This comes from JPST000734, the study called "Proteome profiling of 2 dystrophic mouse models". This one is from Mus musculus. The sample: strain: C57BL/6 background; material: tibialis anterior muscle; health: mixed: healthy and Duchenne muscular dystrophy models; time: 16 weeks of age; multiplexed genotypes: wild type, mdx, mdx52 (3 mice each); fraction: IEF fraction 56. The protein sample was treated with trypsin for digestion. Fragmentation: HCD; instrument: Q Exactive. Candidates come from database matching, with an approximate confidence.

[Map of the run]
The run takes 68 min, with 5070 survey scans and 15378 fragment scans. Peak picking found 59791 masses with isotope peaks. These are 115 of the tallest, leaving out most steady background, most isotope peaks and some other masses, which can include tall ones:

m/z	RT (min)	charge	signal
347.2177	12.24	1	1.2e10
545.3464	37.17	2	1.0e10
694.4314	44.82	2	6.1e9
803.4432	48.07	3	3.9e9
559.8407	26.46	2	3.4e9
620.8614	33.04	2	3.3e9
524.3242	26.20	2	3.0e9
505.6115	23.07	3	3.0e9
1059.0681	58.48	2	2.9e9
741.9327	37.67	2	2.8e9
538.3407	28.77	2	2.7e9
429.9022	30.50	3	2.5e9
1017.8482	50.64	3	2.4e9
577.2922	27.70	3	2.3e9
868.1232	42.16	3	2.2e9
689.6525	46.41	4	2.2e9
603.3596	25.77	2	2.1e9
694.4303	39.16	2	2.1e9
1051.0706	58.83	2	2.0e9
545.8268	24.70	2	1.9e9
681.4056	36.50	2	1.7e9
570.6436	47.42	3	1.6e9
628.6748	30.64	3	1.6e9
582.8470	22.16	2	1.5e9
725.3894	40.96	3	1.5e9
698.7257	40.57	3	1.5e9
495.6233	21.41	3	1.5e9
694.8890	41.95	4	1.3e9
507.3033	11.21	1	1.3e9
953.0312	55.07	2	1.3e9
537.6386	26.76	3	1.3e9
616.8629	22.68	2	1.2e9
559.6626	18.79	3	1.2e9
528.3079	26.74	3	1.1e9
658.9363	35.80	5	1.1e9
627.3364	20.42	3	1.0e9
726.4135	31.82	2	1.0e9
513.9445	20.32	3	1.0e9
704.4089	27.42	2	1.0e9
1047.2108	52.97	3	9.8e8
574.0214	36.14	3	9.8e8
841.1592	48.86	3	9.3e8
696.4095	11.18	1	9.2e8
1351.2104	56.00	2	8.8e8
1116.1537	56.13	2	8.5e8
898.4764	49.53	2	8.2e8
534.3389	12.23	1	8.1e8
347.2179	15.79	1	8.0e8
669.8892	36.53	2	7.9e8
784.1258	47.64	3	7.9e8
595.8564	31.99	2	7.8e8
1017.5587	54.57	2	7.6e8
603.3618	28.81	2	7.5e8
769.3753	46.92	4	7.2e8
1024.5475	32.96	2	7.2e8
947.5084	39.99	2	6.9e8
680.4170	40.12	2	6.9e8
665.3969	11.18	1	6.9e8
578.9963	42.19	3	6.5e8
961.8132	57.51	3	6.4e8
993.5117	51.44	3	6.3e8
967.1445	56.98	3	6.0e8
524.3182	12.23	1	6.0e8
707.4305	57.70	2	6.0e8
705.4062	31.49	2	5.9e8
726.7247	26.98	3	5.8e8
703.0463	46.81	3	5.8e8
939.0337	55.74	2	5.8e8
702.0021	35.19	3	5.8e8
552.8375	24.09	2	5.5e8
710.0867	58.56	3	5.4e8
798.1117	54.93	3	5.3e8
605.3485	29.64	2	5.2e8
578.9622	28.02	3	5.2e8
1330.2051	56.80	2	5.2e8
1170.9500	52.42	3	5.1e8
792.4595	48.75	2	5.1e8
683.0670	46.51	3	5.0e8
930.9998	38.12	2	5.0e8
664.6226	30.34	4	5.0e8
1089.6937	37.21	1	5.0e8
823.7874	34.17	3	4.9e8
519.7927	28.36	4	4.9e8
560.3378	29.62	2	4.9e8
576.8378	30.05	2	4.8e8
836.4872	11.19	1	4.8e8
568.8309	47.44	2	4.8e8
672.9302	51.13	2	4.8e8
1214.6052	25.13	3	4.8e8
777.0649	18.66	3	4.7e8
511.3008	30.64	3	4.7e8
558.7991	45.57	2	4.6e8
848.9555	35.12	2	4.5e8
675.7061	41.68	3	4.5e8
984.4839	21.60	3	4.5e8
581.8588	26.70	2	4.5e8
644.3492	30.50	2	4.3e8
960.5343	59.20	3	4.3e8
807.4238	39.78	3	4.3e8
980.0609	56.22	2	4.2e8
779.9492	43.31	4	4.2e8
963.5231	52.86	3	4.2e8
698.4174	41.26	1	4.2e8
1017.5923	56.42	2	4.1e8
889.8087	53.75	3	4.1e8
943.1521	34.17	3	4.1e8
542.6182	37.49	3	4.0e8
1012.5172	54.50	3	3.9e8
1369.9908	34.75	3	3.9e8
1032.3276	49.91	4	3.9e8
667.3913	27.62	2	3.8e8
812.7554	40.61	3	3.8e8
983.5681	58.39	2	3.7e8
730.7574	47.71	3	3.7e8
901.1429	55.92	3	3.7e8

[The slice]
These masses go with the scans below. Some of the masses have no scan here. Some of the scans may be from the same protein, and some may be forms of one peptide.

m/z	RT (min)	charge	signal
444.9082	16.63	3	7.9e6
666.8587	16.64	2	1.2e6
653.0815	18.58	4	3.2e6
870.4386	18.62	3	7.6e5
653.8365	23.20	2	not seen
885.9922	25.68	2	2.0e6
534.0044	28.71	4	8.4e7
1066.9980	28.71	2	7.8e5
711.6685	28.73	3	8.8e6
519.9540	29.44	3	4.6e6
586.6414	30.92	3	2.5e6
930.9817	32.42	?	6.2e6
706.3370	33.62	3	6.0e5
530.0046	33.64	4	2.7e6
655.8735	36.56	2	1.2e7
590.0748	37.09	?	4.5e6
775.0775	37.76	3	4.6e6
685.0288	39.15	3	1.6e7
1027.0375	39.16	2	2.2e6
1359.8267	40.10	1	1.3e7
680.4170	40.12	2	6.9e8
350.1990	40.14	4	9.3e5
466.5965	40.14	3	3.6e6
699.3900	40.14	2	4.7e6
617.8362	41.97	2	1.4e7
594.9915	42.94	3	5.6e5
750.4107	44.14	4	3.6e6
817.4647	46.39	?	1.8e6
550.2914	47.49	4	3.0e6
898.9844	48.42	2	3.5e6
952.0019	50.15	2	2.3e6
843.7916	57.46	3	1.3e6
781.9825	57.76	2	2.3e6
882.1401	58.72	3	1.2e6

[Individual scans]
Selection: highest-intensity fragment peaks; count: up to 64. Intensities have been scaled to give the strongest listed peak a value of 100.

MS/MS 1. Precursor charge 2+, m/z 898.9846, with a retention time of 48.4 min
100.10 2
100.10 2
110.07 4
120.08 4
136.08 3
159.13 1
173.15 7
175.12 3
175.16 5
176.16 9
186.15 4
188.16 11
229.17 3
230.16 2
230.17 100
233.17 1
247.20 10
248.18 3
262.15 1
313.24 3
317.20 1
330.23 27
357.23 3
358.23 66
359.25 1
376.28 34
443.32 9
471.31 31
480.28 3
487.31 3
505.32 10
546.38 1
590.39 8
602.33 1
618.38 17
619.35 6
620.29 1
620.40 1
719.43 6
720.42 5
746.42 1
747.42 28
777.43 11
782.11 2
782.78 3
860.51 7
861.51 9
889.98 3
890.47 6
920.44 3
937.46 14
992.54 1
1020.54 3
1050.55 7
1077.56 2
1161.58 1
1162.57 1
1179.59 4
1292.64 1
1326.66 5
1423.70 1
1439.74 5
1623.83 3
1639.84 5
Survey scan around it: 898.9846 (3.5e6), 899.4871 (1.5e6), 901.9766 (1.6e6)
Assignments:
y1+	376.28
y2+	505.32
y4+	720.42
y5+	777.43
y6+	937.46
y7+	1050.55
y8+	1179.59
y9+	1326.66
y10+	1439.74
b1+	358.23
b2+	471.31
b3+	618.38
b4+	747.42
b5+	860.51
b6+	1020.54
b7+	1077.56
b9+	1292.64
y1-NH3+	359.25
y2-H2O+	487.31
y3-NH3+	602.33
y6-NH3+	920.44
y8-NH3+	1162.57
b8-NH3+	1161.58
a1+	330.23
a2+	443.32
a3+	590.39
a4+	719.43
a6+	992.54
precursor-H2O++	889.98
precursor-NH3++	890.47
F immonium	120.08
tag ion	230.17
Hits: {"(tmt)-QLFELC(cam)GTNEK(tmt)": "99%"}

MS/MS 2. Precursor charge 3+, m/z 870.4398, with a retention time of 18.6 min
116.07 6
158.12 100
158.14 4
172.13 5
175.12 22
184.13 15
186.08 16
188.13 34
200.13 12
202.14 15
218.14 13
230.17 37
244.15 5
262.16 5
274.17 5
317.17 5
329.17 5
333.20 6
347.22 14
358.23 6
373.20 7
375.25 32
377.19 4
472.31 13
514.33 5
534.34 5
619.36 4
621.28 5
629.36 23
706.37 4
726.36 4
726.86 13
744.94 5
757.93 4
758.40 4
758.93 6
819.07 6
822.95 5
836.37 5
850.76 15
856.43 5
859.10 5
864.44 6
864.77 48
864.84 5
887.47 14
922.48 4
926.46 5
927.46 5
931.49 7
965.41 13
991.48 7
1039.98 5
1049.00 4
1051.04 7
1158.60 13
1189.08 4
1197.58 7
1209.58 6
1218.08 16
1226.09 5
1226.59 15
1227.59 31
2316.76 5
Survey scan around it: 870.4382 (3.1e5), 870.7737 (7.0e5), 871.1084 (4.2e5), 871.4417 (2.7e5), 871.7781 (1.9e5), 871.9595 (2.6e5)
Assignments:
y1+	175.12
y5+	621.28
y7+	836.37
y8+	965.41
y10++	726.36
y14++	926.46
b1+	358.23
b2+	514.33
b3+	629.36
b4+	758.40
b8+	1158.60
b10++	822.95
b11++	887.47
b17++	1218.08
y16-NH3++	1039.98
b12-NH3++	922.48
b17-NH3++	1209.58
precursor-H2O+++	864.44
precursor-NH3+++	864.77
tag ion	230.17
Hits: {"(tmt)-QRDETAVEK(tmt)EESQQC(cam)ASR": "99%"}

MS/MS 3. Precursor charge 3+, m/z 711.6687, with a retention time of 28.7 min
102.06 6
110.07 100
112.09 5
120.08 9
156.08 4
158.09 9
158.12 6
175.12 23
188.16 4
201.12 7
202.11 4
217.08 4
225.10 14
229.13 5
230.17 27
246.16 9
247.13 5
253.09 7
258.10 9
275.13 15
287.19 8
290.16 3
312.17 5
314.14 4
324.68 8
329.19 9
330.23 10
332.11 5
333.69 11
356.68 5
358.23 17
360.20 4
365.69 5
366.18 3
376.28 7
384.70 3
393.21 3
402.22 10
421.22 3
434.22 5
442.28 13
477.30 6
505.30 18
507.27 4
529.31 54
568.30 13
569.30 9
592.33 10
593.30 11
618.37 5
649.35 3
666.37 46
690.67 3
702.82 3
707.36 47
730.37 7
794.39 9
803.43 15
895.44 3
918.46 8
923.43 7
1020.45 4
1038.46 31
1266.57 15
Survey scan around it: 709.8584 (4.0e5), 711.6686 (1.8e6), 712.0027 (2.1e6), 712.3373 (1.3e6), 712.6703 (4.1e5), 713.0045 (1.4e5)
Assignments:
y1+	175.12
y2+	246.16
y5+	593.30
y6+	730.37
y6++	365.69
y7++	434.22
b1+	287.19
b2+	358.23
b3+	505.30
b4+	592.33
b5+	707.36
b6+	794.39
b7+	923.43
b8+	1038.46
b10+	1266.57
y1-NH3+	158.09
y2-NH3+	229.13
y3-CH4SO+	329.19
y4-CH4SO+	442.28
y5-CH4SO+	529.31
y6-CH4SO+	666.37
y6-CH4SO++	333.69
y6-H2O++	356.68
y7-CH4SO+	803.43
y7-CH4SO++	402.22
y8-CH4SO+	918.46
b8-H2O+	1020.45
a2+	330.23
a3+	477.30
a7+	895.44
internal-SL	201.12
internal-SE	217.08
internal-HS	225.10
internal-HH-CO	247.13
internal-DH	253.09
internal-HH	275.13
internal-DSE	332.11
internal-IDH	366.18
E immonium	102.06
H immonium	110.07
R-NH3 immonium	112.09
F immonium	120.08
tag ion	230.17
Hits: {"(tmt)-GAFSDSEDIDHHSLM(ox)AR": "99%"}

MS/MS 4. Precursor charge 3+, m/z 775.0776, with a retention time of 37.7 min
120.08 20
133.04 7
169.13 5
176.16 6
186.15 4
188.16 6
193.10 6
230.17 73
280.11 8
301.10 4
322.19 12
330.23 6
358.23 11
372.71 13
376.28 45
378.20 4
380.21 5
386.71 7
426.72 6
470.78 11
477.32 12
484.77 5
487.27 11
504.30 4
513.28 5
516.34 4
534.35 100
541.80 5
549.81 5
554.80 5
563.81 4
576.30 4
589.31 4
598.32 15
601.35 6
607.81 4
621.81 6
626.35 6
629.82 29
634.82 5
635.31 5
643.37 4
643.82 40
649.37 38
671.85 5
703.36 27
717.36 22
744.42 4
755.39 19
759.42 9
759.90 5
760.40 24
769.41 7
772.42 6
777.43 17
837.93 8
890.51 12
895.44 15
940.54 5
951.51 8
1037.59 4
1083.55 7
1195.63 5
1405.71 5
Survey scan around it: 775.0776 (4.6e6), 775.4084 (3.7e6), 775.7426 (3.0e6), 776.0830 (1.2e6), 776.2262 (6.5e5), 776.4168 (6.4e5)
Assignments:
y1+	376.28
y2+	477.32
y3+	534.35
y4+	649.37
y5+	777.43
y6+	890.51
y7+	1037.59
b1+	358.23
b2+	487.27
b3+	643.37
b3++	322.19
b4+	772.42
b4++	386.71
b6++	484.77
b7++	513.28
b8++	563.81
b9++	643.82
b10++	717.36
b12++	837.93
b13++	895.44
y5-H2O+	759.42
y5-NH3+	760.40
y5-H2O++	380.21
b3-NH3+	626.35
b4-NH3+	755.39
b4-NH3++	378.20
b5-NH3++	426.72
b6-NH3+	951.51
b8-H2O++	554.80
b9-H2O++	634.82
b9-NH3++	635.31
a1+	330.23
a4+	744.42
precursor-NH3+++	769.41
F immonium	120.08
C(cam) immonium	133.04
tag ion	230.17
Hits: {"(tmt)-QEREPVGTC(cam)FLQDGTK(tmt)": "99%"}

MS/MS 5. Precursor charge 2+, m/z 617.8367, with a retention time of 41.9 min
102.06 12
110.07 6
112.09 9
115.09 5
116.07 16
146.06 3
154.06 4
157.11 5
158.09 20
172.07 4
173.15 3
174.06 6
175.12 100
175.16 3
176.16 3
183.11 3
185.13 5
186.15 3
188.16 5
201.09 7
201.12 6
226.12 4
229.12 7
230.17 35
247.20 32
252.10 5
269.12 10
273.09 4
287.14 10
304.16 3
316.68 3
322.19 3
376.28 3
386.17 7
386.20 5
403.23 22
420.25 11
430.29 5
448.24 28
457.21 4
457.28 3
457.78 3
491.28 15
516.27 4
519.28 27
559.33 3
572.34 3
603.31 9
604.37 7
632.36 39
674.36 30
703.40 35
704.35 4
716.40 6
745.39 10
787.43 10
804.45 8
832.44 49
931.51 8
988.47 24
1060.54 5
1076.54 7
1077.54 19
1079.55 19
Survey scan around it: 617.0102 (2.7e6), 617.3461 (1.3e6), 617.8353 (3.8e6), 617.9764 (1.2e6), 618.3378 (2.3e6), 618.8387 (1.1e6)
Assignments:
y1+	175.12
y2+	304.16
y3+	403.23
y5+	603.31
y6+	716.40
y7+	787.43
b1+	448.24
b2+	519.28
b3+	632.36
b4+	703.40
b5+	832.44
b6+	931.51
y1-H2O+	157.11
y1-NH3+	158.09
y2-NH3+	287.14
y3-NH3+	386.20
a1+	420.25
a2+	491.28
a3+	604.37
a5+	804.45
internal-AL	185.13
internal-AE	201.09
internal-EV-CO	201.12
internal-EV	229.12
E immonium	102.06
R-NH3 immonium	112.09
tag ion	230.17
Hits: {"(tmt)-W(diox)ALAEVER": "90%"}

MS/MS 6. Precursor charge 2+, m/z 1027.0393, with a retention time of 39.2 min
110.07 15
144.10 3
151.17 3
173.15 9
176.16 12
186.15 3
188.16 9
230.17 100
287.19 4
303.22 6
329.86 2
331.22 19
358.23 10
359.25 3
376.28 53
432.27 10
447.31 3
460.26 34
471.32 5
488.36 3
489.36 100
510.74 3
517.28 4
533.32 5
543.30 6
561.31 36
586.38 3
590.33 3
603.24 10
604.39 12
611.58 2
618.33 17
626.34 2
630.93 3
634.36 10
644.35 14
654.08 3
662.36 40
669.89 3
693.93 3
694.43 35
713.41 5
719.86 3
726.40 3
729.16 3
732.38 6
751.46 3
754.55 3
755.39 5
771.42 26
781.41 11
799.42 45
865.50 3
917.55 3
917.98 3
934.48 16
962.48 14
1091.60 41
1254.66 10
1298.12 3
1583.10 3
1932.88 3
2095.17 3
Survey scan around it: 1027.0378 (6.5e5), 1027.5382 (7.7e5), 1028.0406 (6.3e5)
Assignments:
y1+	376.28
y2+	489.36
y3+	604.39
y4+	751.46
y5+	865.50
y7+	1091.60
y8+	1254.66
b1+	331.22
b2+	460.26
b3+	561.31
b4+	662.36
b5+	799.42
b6+	962.48
y1-NH3+	359.25
y3-H2O+	586.38
b3-H2O+	543.30
b4-H2O+	644.35
b5-H2O+	781.41
a1+	303.22
a2+	432.27
a3+	533.32
a4+	634.36
a5+	771.42
a6+	934.48
internal-PENFD	603.24
H immonium	110.07
tag ion	230.17
Hits: {"(tmt)-TETTHYPENFDLK(tmt)": "99%"}

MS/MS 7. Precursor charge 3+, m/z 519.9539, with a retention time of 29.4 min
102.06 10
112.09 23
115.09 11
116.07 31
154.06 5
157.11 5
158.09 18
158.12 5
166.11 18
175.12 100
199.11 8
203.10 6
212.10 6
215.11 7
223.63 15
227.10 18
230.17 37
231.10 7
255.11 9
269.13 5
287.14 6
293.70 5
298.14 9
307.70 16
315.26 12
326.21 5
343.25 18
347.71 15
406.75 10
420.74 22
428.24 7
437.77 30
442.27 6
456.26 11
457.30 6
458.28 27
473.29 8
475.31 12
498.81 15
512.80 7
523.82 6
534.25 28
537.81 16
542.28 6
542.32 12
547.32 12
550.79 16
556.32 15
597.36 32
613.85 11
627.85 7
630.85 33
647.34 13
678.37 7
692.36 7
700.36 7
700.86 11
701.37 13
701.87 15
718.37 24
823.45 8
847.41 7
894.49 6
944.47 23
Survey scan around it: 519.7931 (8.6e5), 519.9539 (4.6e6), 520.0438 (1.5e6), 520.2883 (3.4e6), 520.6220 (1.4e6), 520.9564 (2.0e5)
Assignments:
y1+	175.12
y4+	534.25
y5+	647.34
y6+	718.37
y7+	847.41
y8+	944.47
y9++	550.79
b1+	343.25
b2+	458.28
b3++	307.70
b5++	420.74
b6++	456.26
b7++	512.80
b8++	556.32
b9++	627.85
y1-H2O+	157.11
y1-NH3+	158.09
y2-NH3+	287.14
y6-H2O+	700.36
y9-NH3++	542.28
b3-NH3+	597.36
b4-NH3++	347.71
b5-NH3+	823.45
b6-NH3+	894.49
b8-H2O++	547.32
a1+	315.26
internal-PE-CO	199.11
internal-SE(me)-CO	203.10
internal-PE	227.10
internal-SE(me)	231.10
internal-PEA	298.14
E immonium	102.06
R-NH3 immonium	112.09
tag ion	230.17
Hits: {"(tmt)-IDRPEAISE(me)ER": "85%"}

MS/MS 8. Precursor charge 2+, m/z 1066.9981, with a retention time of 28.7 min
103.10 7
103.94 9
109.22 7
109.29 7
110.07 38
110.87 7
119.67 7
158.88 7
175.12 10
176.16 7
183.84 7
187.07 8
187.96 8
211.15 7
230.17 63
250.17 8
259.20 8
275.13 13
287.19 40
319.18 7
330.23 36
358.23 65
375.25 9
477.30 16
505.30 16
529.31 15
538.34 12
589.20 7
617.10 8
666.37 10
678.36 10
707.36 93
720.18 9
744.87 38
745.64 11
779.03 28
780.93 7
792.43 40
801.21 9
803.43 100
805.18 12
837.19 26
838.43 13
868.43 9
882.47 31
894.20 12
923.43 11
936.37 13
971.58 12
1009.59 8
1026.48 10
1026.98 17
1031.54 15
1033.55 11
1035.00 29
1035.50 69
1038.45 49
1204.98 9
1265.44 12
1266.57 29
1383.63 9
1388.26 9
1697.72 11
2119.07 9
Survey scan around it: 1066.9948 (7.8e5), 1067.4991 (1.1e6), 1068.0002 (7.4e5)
Same neutral mass as scan 3, in a different charge state and at about the same time. Recurring here: scan 3's b1+, b2+, b3+, b5+, b7+, b8+, b10+ and y1+.
Assignments:
y1+	175.12
b1+	287.19
b2+	358.23
b3+	505.30
b5+	707.36
b7+	923.43
b8+	1038.45
b10+	1266.57
y5-CH4SO+	529.31
y6-CH4SO+	666.37
y7-CH4SO+	803.43
y9-CH4SO+	1031.54
a1+	259.20
a2+	330.23
a3+	477.30
precursor-CH4SO++	1035.00
H immonium	110.07
tag ion	230.17
precursor-CH4SO++ isotope	1035.50
Hits: {"(tmt)-GAFSDSEDIDHHSLM(ox)AR": "99%"}

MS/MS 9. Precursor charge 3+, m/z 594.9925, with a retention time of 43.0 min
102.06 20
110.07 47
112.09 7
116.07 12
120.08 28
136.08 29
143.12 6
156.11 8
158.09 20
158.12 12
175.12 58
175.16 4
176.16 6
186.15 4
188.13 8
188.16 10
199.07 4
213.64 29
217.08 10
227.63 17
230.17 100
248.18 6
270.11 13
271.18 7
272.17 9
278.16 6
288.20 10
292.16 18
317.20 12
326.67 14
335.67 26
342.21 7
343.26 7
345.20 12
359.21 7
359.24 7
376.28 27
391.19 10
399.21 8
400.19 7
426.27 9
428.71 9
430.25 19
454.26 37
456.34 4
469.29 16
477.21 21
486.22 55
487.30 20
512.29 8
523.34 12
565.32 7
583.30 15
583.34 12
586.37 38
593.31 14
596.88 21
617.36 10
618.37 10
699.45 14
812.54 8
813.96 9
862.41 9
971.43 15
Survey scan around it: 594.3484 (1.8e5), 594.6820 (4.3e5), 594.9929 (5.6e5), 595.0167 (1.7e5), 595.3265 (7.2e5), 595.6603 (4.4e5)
Assignments:
y1+	175.12
y2+	288.20
y3+	359.24
y4+	487.30
y5+	586.37
y6+	699.45
y7+	812.54
b1+	317.20
b2+	454.26
b2++	227.63
b3+	583.30
b3++	292.16
b4++	335.67
b5++	400.19
b6++	428.71
b7+	971.43
b7++	486.22
y1-NH3+	158.09
y2-NH3+	271.18
y3-NH3+	342.21
y4-H2O+	469.29
b4-H2O++	326.67
b5-H2O++	391.19
b7-H2O++	477.21
a2+	426.27
internal-ES-H2O	199.07
internal-ES	217.08
E immonium	102.06
H immonium	110.07
R-NH3 immonium	112.09
tag ion	230.17
Hits: {"(tmt)-SHESEGDLLVQALR": "99%"}

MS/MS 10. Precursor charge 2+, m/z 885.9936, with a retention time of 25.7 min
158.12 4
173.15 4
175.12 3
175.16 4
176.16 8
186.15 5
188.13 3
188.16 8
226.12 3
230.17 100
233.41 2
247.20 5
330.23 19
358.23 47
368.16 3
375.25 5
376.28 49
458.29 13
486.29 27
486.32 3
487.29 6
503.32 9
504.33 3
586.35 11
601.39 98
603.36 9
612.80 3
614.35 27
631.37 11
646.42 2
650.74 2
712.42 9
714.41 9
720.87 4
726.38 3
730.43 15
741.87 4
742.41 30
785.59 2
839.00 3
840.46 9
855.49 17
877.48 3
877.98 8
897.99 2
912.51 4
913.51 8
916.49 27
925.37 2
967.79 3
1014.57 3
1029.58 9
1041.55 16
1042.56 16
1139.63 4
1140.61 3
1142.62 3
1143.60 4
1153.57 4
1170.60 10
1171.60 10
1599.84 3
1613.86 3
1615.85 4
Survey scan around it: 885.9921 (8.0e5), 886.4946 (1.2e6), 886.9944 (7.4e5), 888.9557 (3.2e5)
Assignments:
y1+	376.28
y2+	504.33
y3+	601.39
y4+	730.43
y6+	916.49
y7+	1029.58
b1+	358.23
b2+	486.29
b3+	614.35
b4+	742.41
b5+	855.49
b6+	912.51
b7+	1041.55
b8+	1170.60
y4-H2O+	712.42
y8-H2O+	1139.63
y8-NH3+	1140.61
b8-NH3+	1153.57
a1+	330.23
a2+	458.29
a3+	586.35
a4+	714.41
precursor-NH3++	877.48
internal-PQ	226.12
tag ion	230.17
b7+ isotope	1042.56
b8+ isotope	1171.60
Hits: {"(tmt)-QQQQLGEEPQK(tmt)": "99%"}

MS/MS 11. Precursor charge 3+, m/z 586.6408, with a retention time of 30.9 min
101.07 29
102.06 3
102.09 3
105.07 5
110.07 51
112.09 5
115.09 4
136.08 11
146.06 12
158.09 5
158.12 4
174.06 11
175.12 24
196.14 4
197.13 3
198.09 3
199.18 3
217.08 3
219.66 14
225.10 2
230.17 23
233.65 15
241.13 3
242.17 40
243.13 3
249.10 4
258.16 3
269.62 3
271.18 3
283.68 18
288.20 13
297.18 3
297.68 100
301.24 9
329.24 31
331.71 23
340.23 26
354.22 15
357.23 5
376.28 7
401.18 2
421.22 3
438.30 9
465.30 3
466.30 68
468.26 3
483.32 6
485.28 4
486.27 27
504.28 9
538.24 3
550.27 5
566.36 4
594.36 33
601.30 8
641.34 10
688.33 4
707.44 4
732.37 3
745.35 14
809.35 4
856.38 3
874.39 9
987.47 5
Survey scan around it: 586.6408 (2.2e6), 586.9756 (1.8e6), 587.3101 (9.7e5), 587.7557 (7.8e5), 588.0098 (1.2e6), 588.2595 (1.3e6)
Assignments:
y1+	175.12
y3+	421.22
y4+	550.27
y7+	809.35
b1+	329.24
b2+	466.30
b2++	233.65
b3+	594.36
b3++	297.68
b4+	707.44
b4++	354.22
y1-NH3+	158.09
y2-CH4SO+	258.16
y3-CH4SO+	357.23
y4-CH4SO+	486.27
y5-CH4SO+	601.30
y6-CH4SO+	688.33
y7-CH4SO+	745.35
y8-CH4SO+	874.39
y9-CH4SO+	987.47
a1+	301.24
a2+	438.30
a3+	566.36
internal-LE	243.13
Q immonium	101.07
E immonium	102.06
H immonium	110.07
R-NH3 immonium	112.09
tag ion	230.17
Hits: {"(tmt)-VHQILEGSN(deam)EVM(ox)R": "95%"}

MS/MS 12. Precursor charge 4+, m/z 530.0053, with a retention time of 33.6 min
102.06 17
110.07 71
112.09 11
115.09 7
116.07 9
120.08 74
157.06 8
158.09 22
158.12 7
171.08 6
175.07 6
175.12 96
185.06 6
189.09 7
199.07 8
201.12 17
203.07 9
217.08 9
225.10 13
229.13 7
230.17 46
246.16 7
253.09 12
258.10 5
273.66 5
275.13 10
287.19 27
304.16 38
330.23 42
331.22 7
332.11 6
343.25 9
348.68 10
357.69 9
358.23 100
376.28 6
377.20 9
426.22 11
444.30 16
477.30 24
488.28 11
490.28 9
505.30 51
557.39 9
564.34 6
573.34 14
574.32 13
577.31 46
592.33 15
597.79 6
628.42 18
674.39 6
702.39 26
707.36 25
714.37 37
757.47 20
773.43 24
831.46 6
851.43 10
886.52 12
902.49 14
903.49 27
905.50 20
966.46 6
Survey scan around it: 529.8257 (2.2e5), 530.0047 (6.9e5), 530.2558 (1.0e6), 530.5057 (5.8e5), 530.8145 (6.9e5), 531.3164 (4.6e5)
Compared with scan 8, the neutral mass is about 15.99 Da lighter. The peaks in common include that scan's b1+, b2+, b3+, b5+ and y1+.
Assignments:
y1+	175.12
y2+	246.16
y3+	377.20
y4+	490.28
y5+	577.31
y6+	714.37
y6++	357.69
y7+	851.43
y7++	426.22
y8+	966.46
y10++	597.79
b1+	287.19
b2+	358.23
b3+	505.30
b4+	592.33
b5+	707.36
y1-NH3+	158.09
y2-NH3+	229.13
y6-H2O++	348.68
b4-H2O+	574.32
a2+	330.23
a3+	477.30
a4+	564.34
internal-SD-CO	175.07
internal-SD-H2O	185.06
internal-SE-CO	189.09
internal-SE-H2O	199.07
internal-SL	201.12
internal-SD	203.07
internal-SE	217.08
internal-HS	225.10
internal-DH	253.09
internal-HH	275.13
internal-DSE	332.11
E immonium	102.06
H immonium	110.07
R-NH3 immonium	112.09
F immonium	120.08
tag ion	230.17
Hits: {"(tmt)-GAFSDSEDIDHHSLMAR": "99%"}

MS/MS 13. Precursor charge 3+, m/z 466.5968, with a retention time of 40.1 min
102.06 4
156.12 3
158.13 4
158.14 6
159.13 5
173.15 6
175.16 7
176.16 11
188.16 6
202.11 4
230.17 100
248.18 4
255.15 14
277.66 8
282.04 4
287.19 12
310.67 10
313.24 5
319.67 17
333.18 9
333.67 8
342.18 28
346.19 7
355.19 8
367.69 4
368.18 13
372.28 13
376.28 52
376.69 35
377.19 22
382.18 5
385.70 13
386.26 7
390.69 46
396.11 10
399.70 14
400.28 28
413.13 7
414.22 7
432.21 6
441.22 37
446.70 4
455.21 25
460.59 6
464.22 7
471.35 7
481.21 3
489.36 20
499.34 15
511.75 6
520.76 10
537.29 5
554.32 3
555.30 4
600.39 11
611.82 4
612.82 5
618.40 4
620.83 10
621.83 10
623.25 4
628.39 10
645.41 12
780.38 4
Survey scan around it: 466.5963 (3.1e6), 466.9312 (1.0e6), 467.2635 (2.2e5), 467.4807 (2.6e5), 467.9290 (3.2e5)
Assignments: nothing assigned
Hits: none found

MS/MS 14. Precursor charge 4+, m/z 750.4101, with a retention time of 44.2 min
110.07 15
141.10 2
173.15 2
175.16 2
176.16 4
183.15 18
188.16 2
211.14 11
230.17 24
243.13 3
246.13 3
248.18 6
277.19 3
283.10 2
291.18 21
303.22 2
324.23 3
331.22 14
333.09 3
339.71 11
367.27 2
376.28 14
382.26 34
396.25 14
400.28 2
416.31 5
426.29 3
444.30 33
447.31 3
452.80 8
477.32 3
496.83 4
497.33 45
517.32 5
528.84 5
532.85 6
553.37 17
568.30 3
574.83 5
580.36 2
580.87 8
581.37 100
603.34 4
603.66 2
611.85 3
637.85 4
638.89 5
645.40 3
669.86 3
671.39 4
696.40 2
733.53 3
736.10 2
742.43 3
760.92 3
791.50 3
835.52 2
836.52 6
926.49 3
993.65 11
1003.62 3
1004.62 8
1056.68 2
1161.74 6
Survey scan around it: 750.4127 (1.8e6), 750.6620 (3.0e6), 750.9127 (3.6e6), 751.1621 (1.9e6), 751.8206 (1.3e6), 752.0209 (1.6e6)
Assignments:
y1+	376.28
y2+	733.53
y2++	367.27
y4+	993.65
y4++	497.33
y5++	532.85
y6+	1161.74
y7++	638.89
y8++	696.40
y9++	760.92
b1+	331.22
b2+	444.30
b3++	291.18
b4++	339.71
b5+	791.50
b5++	396.25
b6++	452.80
b7++	517.32
b8++	574.83
b9++	603.34
b2-H2O+	426.29
a1+	303.22
a2+	416.31
a3+	553.37
internal-PL-CO	183.15
internal-PL	211.14
internal-LE	243.13
internal-PLL	324.23
internal-DGC(cam)	333.09
internal-PLLED	568.30
H immonium	110.07
tag ion	230.17
Hits: {"(tmt)-TLHPLLEDGC(cam)IEDDPAPYK(tmt)K(tmt)": "99%"}

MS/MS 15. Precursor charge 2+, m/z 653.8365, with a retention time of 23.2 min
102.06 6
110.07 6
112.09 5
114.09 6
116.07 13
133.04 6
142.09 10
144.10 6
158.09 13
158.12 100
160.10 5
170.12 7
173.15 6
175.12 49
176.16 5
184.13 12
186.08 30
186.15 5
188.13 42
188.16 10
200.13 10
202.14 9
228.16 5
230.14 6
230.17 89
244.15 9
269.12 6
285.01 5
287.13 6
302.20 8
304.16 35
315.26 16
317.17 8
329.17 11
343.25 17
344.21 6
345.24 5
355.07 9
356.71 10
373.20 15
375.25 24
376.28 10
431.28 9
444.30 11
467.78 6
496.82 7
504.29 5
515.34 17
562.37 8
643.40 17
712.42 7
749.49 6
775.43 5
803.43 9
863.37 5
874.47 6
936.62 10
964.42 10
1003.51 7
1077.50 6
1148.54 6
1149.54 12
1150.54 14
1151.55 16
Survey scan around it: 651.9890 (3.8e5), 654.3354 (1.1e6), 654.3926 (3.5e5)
Assignments:
y1+	175.12
y2+	304.16
y7+	863.37
y8+	964.42
b1+	343.25
b2+	444.30
b3+	515.34
b4+	643.40
b5+	803.43
b6+	874.47
b7+	1003.51
y1-NH3+	158.09
y2-NH3+	287.13
a1+	315.26
a5+	775.43
E immonium	102.06
R-NH3 immonium	112.09
C(cam) immonium	133.04
tag ion	230.17
Hits: {"(tmt)-LTAQC(cam)AEER": "99%"}

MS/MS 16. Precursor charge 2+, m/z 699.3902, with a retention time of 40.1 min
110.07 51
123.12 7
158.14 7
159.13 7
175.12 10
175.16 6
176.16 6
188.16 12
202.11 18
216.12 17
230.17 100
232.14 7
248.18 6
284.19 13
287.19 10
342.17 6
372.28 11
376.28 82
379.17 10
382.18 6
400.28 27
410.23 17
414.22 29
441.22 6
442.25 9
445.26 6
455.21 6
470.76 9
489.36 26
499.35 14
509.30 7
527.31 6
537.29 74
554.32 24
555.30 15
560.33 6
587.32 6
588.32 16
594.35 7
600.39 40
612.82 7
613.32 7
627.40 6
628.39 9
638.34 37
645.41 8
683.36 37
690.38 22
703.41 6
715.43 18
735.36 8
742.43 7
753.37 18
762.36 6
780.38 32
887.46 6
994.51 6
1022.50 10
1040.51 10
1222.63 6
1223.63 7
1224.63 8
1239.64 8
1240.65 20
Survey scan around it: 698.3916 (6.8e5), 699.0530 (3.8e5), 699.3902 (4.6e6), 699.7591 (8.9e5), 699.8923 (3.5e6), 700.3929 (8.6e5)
Assignments:
y1+	376.28
y2+	489.36
b1+	287.19
b2+	400.28
b3+	499.35
b5+	780.38
b7+	1022.50
y3-H2O+	600.39
y5-H2O++	441.22
b5-H2O+	762.36
a2+	372.28
a7+	994.51
precursor-H2O++	690.38
tag ion	230.17
Hits: {"(tmt)-GLVENELK(tmt) + a calcium ion in place of two protons (+37.947 Da) (site open)": "90%"}

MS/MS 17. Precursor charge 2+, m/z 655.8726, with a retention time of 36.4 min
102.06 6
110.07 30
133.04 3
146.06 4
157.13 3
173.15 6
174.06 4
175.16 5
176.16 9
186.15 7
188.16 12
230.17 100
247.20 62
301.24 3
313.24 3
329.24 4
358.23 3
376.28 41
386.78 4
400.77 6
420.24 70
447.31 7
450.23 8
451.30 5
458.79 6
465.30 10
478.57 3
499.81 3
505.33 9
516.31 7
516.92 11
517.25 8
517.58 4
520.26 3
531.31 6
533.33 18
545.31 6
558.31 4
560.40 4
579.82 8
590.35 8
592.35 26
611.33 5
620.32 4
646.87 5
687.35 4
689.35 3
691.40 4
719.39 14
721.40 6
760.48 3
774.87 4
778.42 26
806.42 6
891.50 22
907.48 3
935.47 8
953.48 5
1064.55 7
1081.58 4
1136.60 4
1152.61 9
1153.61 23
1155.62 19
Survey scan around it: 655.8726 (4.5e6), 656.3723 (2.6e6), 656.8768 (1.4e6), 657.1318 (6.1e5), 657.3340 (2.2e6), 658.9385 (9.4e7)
Assignments:
y1+	376.28
y3+	592.35
y4+	721.40
y5+	778.42
y6+	891.50
b1+	420.24
b2+	533.33
b3+	590.35
b4+	719.39
b5+	806.42
b6+	935.47
a4+	691.40
a6+	907.48
precursor-H2O++	646.87
E immonium	102.06
tag ion	230.17
Hits: {"(tmt)-W(kyn)LGESEK(tmt)": "90%"}

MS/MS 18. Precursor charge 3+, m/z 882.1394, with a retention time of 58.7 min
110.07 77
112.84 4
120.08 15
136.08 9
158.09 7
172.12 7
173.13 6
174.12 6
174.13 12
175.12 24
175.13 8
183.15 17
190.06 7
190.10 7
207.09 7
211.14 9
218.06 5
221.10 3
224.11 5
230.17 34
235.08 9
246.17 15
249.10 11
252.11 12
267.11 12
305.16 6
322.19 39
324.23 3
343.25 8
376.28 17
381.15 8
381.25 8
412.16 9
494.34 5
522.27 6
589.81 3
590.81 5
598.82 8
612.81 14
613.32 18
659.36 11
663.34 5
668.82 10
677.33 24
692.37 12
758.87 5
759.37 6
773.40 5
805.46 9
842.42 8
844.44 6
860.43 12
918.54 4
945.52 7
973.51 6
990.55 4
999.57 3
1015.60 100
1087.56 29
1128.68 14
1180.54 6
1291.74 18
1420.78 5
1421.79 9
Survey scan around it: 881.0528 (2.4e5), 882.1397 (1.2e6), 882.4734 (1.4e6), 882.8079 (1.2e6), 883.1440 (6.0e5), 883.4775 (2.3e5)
Assignments: nothing assigned
Hits: no confident match

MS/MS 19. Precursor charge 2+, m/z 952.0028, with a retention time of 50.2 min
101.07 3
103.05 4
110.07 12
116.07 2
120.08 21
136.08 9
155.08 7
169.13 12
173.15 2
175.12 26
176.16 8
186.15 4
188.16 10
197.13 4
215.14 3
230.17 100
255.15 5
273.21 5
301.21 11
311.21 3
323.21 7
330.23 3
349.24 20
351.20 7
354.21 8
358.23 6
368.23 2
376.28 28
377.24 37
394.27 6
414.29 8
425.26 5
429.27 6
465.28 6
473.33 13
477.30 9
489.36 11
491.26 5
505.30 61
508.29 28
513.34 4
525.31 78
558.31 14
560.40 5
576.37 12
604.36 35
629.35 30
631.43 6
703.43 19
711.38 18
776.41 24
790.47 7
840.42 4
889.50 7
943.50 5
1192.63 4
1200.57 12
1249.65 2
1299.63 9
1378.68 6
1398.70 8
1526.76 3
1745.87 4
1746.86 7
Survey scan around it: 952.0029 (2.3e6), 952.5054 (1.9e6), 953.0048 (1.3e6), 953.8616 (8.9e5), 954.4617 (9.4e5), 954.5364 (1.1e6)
Assignments:
y1+	175.12
y5+	525.31
y7+	711.38
y8+	840.42
y11+	1200.57
y12+	1299.63
y13+	1398.70
y14+	1526.76
b1+	377.24
b2+	505.30
b3+	604.36
b4+	703.43
b5+	790.47
b8+	1192.63
b9+	1249.65
b10+	1378.68
y3-NH3+	354.21
y5-NH3+	508.29
a1+	349.24
a2+	477.30
a3+	576.37
internal-PG	155.08
internal-PV-CO	169.13
internal-PV	197.13
internal-PGPV	351.20
Q immonium	101.07
F immonium	120.08
tag ion	230.17
Hits: {"(tmt)-FQVVSC(cam)IEGEPGPVR": "99%"}

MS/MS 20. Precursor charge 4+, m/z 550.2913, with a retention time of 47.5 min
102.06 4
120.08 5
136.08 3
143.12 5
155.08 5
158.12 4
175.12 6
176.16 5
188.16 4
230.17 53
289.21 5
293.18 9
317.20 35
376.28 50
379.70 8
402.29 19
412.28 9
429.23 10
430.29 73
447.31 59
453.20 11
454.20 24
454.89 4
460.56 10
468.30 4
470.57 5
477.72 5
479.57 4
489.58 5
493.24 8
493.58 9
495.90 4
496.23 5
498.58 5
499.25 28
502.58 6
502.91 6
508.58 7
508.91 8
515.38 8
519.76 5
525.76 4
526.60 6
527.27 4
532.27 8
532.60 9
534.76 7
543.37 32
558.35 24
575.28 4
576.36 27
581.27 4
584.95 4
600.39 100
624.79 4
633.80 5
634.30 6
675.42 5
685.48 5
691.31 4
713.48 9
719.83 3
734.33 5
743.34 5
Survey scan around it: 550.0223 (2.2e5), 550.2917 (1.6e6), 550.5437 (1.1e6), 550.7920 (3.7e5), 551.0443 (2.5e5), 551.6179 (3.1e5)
Assignments:
y1+	376.28
y2+	447.31
y3+	576.36
y4+	675.42
y12++	743.34
b1+	317.20
b2+	430.29
b3+	543.37
b4+	600.39
b5+	713.48
y3-H2O+	558.35
y10-H2O++	633.80
y11-NH3++	691.31
y12-H2O++	734.33
b2-H2O+	412.28
a1+	289.21
a2+	402.29
a3+	515.38
a5+	685.48
E immonium	102.06
tag ion	230.17
y10-H2O++ isotope	634.30
Hits: {"(tmt)-SLLGLSNSEPNGSVEAK(tmt) with a calcium ion in place of two protons (+37.947 Da) (unlocalised)": "90%"}

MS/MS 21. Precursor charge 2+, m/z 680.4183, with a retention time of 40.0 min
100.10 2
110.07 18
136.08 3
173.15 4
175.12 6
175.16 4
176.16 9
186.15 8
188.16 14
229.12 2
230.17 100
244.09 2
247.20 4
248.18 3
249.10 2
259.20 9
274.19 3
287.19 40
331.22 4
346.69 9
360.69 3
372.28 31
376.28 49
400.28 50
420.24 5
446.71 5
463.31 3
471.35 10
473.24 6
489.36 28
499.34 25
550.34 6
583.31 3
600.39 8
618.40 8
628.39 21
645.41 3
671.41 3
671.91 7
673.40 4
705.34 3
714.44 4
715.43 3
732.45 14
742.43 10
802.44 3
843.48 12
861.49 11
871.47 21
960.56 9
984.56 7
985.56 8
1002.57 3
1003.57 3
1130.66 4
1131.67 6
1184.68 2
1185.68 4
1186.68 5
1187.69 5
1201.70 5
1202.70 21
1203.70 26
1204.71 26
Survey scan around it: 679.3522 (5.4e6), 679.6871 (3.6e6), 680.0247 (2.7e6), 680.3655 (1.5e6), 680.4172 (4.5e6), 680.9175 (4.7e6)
Compared with scan 16, the neutral mass is about 37.94 Da lighter. The peaks in common include scan 16's b1+, b2+, b3+, y1+ and y2+. Shifted by that mass: scan 16's b5+ to 742.43, b7+ to 984.56.
Assignments:
y1+	376.28
y2+	489.36
y3+	618.40
y4+	732.45
y5+	861.49
y6+	960.56
b1+	287.19
b2+	400.28
b3+	499.34
b4+	628.39
b5+	742.43
b6+	871.47
b7+	984.56
y3-H2O+	600.39
y4-H2O+	714.44
y4-NH3+	715.43
y5-H2O+	843.48
a1+	259.20
a2+	372.28
a3+	471.35
precursor-H2O++	671.41
precursor-NH3++	671.91
internal-VE	229.12
internal-EN	244.09
tag ion	230.17
b7+ isotope	985.56
Hits: {"(tmt)-GLVENELK(tmt)": "99%"}

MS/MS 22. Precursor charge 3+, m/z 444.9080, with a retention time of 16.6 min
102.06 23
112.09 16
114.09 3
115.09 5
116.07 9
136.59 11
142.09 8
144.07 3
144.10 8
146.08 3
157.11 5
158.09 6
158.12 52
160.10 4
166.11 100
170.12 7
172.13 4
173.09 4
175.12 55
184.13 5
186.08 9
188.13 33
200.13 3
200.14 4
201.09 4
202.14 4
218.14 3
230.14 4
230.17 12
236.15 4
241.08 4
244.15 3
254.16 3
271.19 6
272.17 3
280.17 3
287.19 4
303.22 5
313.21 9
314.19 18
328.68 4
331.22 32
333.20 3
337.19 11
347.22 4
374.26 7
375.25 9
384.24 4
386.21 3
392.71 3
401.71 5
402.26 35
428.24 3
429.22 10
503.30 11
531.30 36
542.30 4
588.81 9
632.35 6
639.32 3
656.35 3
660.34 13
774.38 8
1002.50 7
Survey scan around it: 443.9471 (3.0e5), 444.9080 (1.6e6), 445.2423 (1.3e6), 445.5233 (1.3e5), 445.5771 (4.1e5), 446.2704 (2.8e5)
Assignments:
y1+	175.12
y2++	166.11
y4++	280.17
y5++	337.19
y6++	401.71
b1+	331.22
b2+	402.26
b3+	531.30
b4+	660.34
b5+	774.38
b7+	1002.50
y1-H2O+	157.11
y1-NH3+	158.09
y2-H2O+	313.21
y2-NH3+	314.19
y3-H2O+	428.24
y3-NH3+	429.22
y4-NH3+	542.30
y5-NH3+	656.35
y5-NH3++	328.68
y6-H2O++	392.71
b2-H2O+	384.24
a1+	303.22
a2+	374.26
a3+	503.30
a4+	632.35
internal-AE-CO	173.09
internal-AE	201.09
E immonium	102.06
R-NH3 immonium	112.09
tag ion	230.17
Hits: {"(tmt)-TAEENLDRR": "99%"}

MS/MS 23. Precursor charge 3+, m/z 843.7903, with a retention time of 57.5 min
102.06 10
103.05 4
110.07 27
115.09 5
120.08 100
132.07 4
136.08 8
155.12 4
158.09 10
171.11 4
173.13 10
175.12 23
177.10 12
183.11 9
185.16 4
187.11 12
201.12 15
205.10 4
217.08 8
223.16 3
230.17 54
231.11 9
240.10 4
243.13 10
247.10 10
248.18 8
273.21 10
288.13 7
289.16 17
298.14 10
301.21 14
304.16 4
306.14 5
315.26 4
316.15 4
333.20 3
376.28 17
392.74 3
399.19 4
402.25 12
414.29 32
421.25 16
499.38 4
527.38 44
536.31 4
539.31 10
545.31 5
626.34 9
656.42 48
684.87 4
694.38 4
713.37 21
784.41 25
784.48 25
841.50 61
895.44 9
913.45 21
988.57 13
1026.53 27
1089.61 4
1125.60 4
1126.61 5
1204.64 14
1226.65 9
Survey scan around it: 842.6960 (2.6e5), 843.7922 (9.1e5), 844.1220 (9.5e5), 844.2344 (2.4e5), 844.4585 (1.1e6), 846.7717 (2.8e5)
Assignments:
y1+	175.12
y3+	289.16
y4+	402.25
y5+	539.31
y6+	626.34
y7+	713.37
y8+	784.41
y9+	913.45
y10+	1026.53
y11+	1125.60
y12+	1226.65
b1+	301.21
b2+	414.29
b3+	527.38
b4+	656.42
b5+	784.48
b6+	841.50
b7+	988.57
b8+	1089.61
b9+	1204.64
y1-NH3+	158.09
y9-H2O+	895.44
a1+	273.21
a3+	499.38
internal-IG	171.11
internal-VT-CO	173.13
internal-GF-CO	177.10
internal-VT-H2O	183.11
internal-VT	201.12
internal-GF	205.10
internal-TD	217.08
internal-LE	243.13
internal-GFT-H2O	288.13
internal-TDV-H2O	298.14
internal-GFT	306.14
internal-TDV	316.15
E immonium	102.06
H immonium	110.07
F immonium	120.08
tag ion	230.17
y11+ isotope	1126.61
Hits: {"(tmt)-ALLEQGFTDVTVLEASSHIGGR": "99%"}

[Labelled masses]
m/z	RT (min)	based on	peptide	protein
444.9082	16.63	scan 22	(tmt)-TAEENLDRR	Gpd2
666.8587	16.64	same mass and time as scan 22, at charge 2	(tmt)-TAEENLDRR	Gpd2
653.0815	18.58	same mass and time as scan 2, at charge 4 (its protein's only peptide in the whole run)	(tmt)-QRDETAVEK(tmt)EESQQC(cam)ASR	CEFIP (rests on one peptide)
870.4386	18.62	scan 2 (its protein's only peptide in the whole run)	(tmt)-QRDETAVEK(tmt)EESQQC(cam)ASR	CEFIP (rests on one peptide)
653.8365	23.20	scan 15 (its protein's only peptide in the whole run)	(tmt)-LTAQC(cam)AEER	Bmpr2 (rests on one peptide)
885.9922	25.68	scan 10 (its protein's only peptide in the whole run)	(tmt)-QQQQLGEEPQK(tmt)	Sema3c (rests on one peptide)
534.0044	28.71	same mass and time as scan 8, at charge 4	(tmt)-GAFSDSEDIDHHSLM(ox)AR	Ttn
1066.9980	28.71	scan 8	(tmt)-GAFSDSEDIDHHSLM(ox)AR	Ttn
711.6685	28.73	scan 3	(tmt)-GAFSDSEDIDHHSLM(ox)AR	Ttn
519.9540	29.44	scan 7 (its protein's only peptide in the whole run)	(tmt)-IDRPEAISE(me)ER	Sar1b (rests on one peptide)
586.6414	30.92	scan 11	(tmt)-VHQILEGSN(deam)EVM(ox)R	Acad8
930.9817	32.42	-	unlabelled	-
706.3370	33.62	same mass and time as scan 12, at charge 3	(tmt)-GAFSDSEDIDHHSLMAR	Ttn
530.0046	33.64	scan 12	(tmt)-GAFSDSEDIDHHSLMAR	Ttn
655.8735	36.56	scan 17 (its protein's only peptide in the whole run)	(tmt)-W(kyn)LGESEK(tmt)	Vps4b (or a close relative) (rests on one peptide)
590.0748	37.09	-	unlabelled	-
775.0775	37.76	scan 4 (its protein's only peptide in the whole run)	(tmt)-QEREPVGTC(cam)FLQDGTK(tmt)	Itgav (rests on one peptide)
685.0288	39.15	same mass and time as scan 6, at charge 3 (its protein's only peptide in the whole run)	(tmt)-TETTHYPENFDLK(tmt)	Top3b (rests on one peptide)
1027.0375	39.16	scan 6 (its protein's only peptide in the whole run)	(tmt)-TETTHYPENFDLK(tmt)	Top3b (rests on one peptide)
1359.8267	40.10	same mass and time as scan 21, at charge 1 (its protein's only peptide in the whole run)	(tmt)-GLVENELK(tmt)	Lmcd1 (rests on one peptide)
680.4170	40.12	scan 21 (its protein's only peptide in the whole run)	(tmt)-GLVENELK(tmt)	Lmcd1 (rests on one peptide)
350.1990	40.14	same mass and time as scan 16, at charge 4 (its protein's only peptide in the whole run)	(tmt)-GLVENELK(tmt), carrying a calcium ion in place of two protons (+37.947 Da) at an undetermined site	Lmcd1 (rests on one peptide)
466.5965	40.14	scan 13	unlabelled	-
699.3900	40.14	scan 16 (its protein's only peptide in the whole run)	(tmt)-GLVENELK(tmt), carrying a calcium ion in place of two protons (+37.947 Da) at an undetermined site	Lmcd1 (rests on one peptide)
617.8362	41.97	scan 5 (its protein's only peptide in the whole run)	(tmt)-W(diox)ALAEVER	Lama5 (rests on one peptide)
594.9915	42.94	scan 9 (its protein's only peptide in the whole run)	(tmt)-SHESEGDLLVQALR	Sun1 (rests on one peptide)
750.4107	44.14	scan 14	(tmt)-TLHPLLEDGC(cam)IEDDPAPYK(tmt)K(tmt)	Rnf213
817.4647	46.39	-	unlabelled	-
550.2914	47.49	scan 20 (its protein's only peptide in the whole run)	(tmt)-SLLGLSNSEPNGSVEAK(tmt) with a calcium ion in place of two protons (+37.947 Da) (unlocalised)	Strn3 (rests on one peptide)
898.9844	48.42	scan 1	(tmt)-QLFELC(cam)GTNEK(tmt)	Rnf213
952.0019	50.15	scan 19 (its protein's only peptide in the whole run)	(tmt)-FQVVSC(cam)IEGEPGPVR	Katnb1 (rests on one peptide)
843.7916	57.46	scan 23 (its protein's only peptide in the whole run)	(tmt)-ALLEQGFTDVTVLEASSHIGGR	Smox (rests on one peptide)
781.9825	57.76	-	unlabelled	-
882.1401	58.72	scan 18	unlabelled	-

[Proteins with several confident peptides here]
- Scans 1 and 14: 2 peptides of E3 ubiquitin-protein ligase RNF213 (Rnf213, E9Q555). These scans cover residues 1036-1046 and 2820-2839 of its 5148 residues.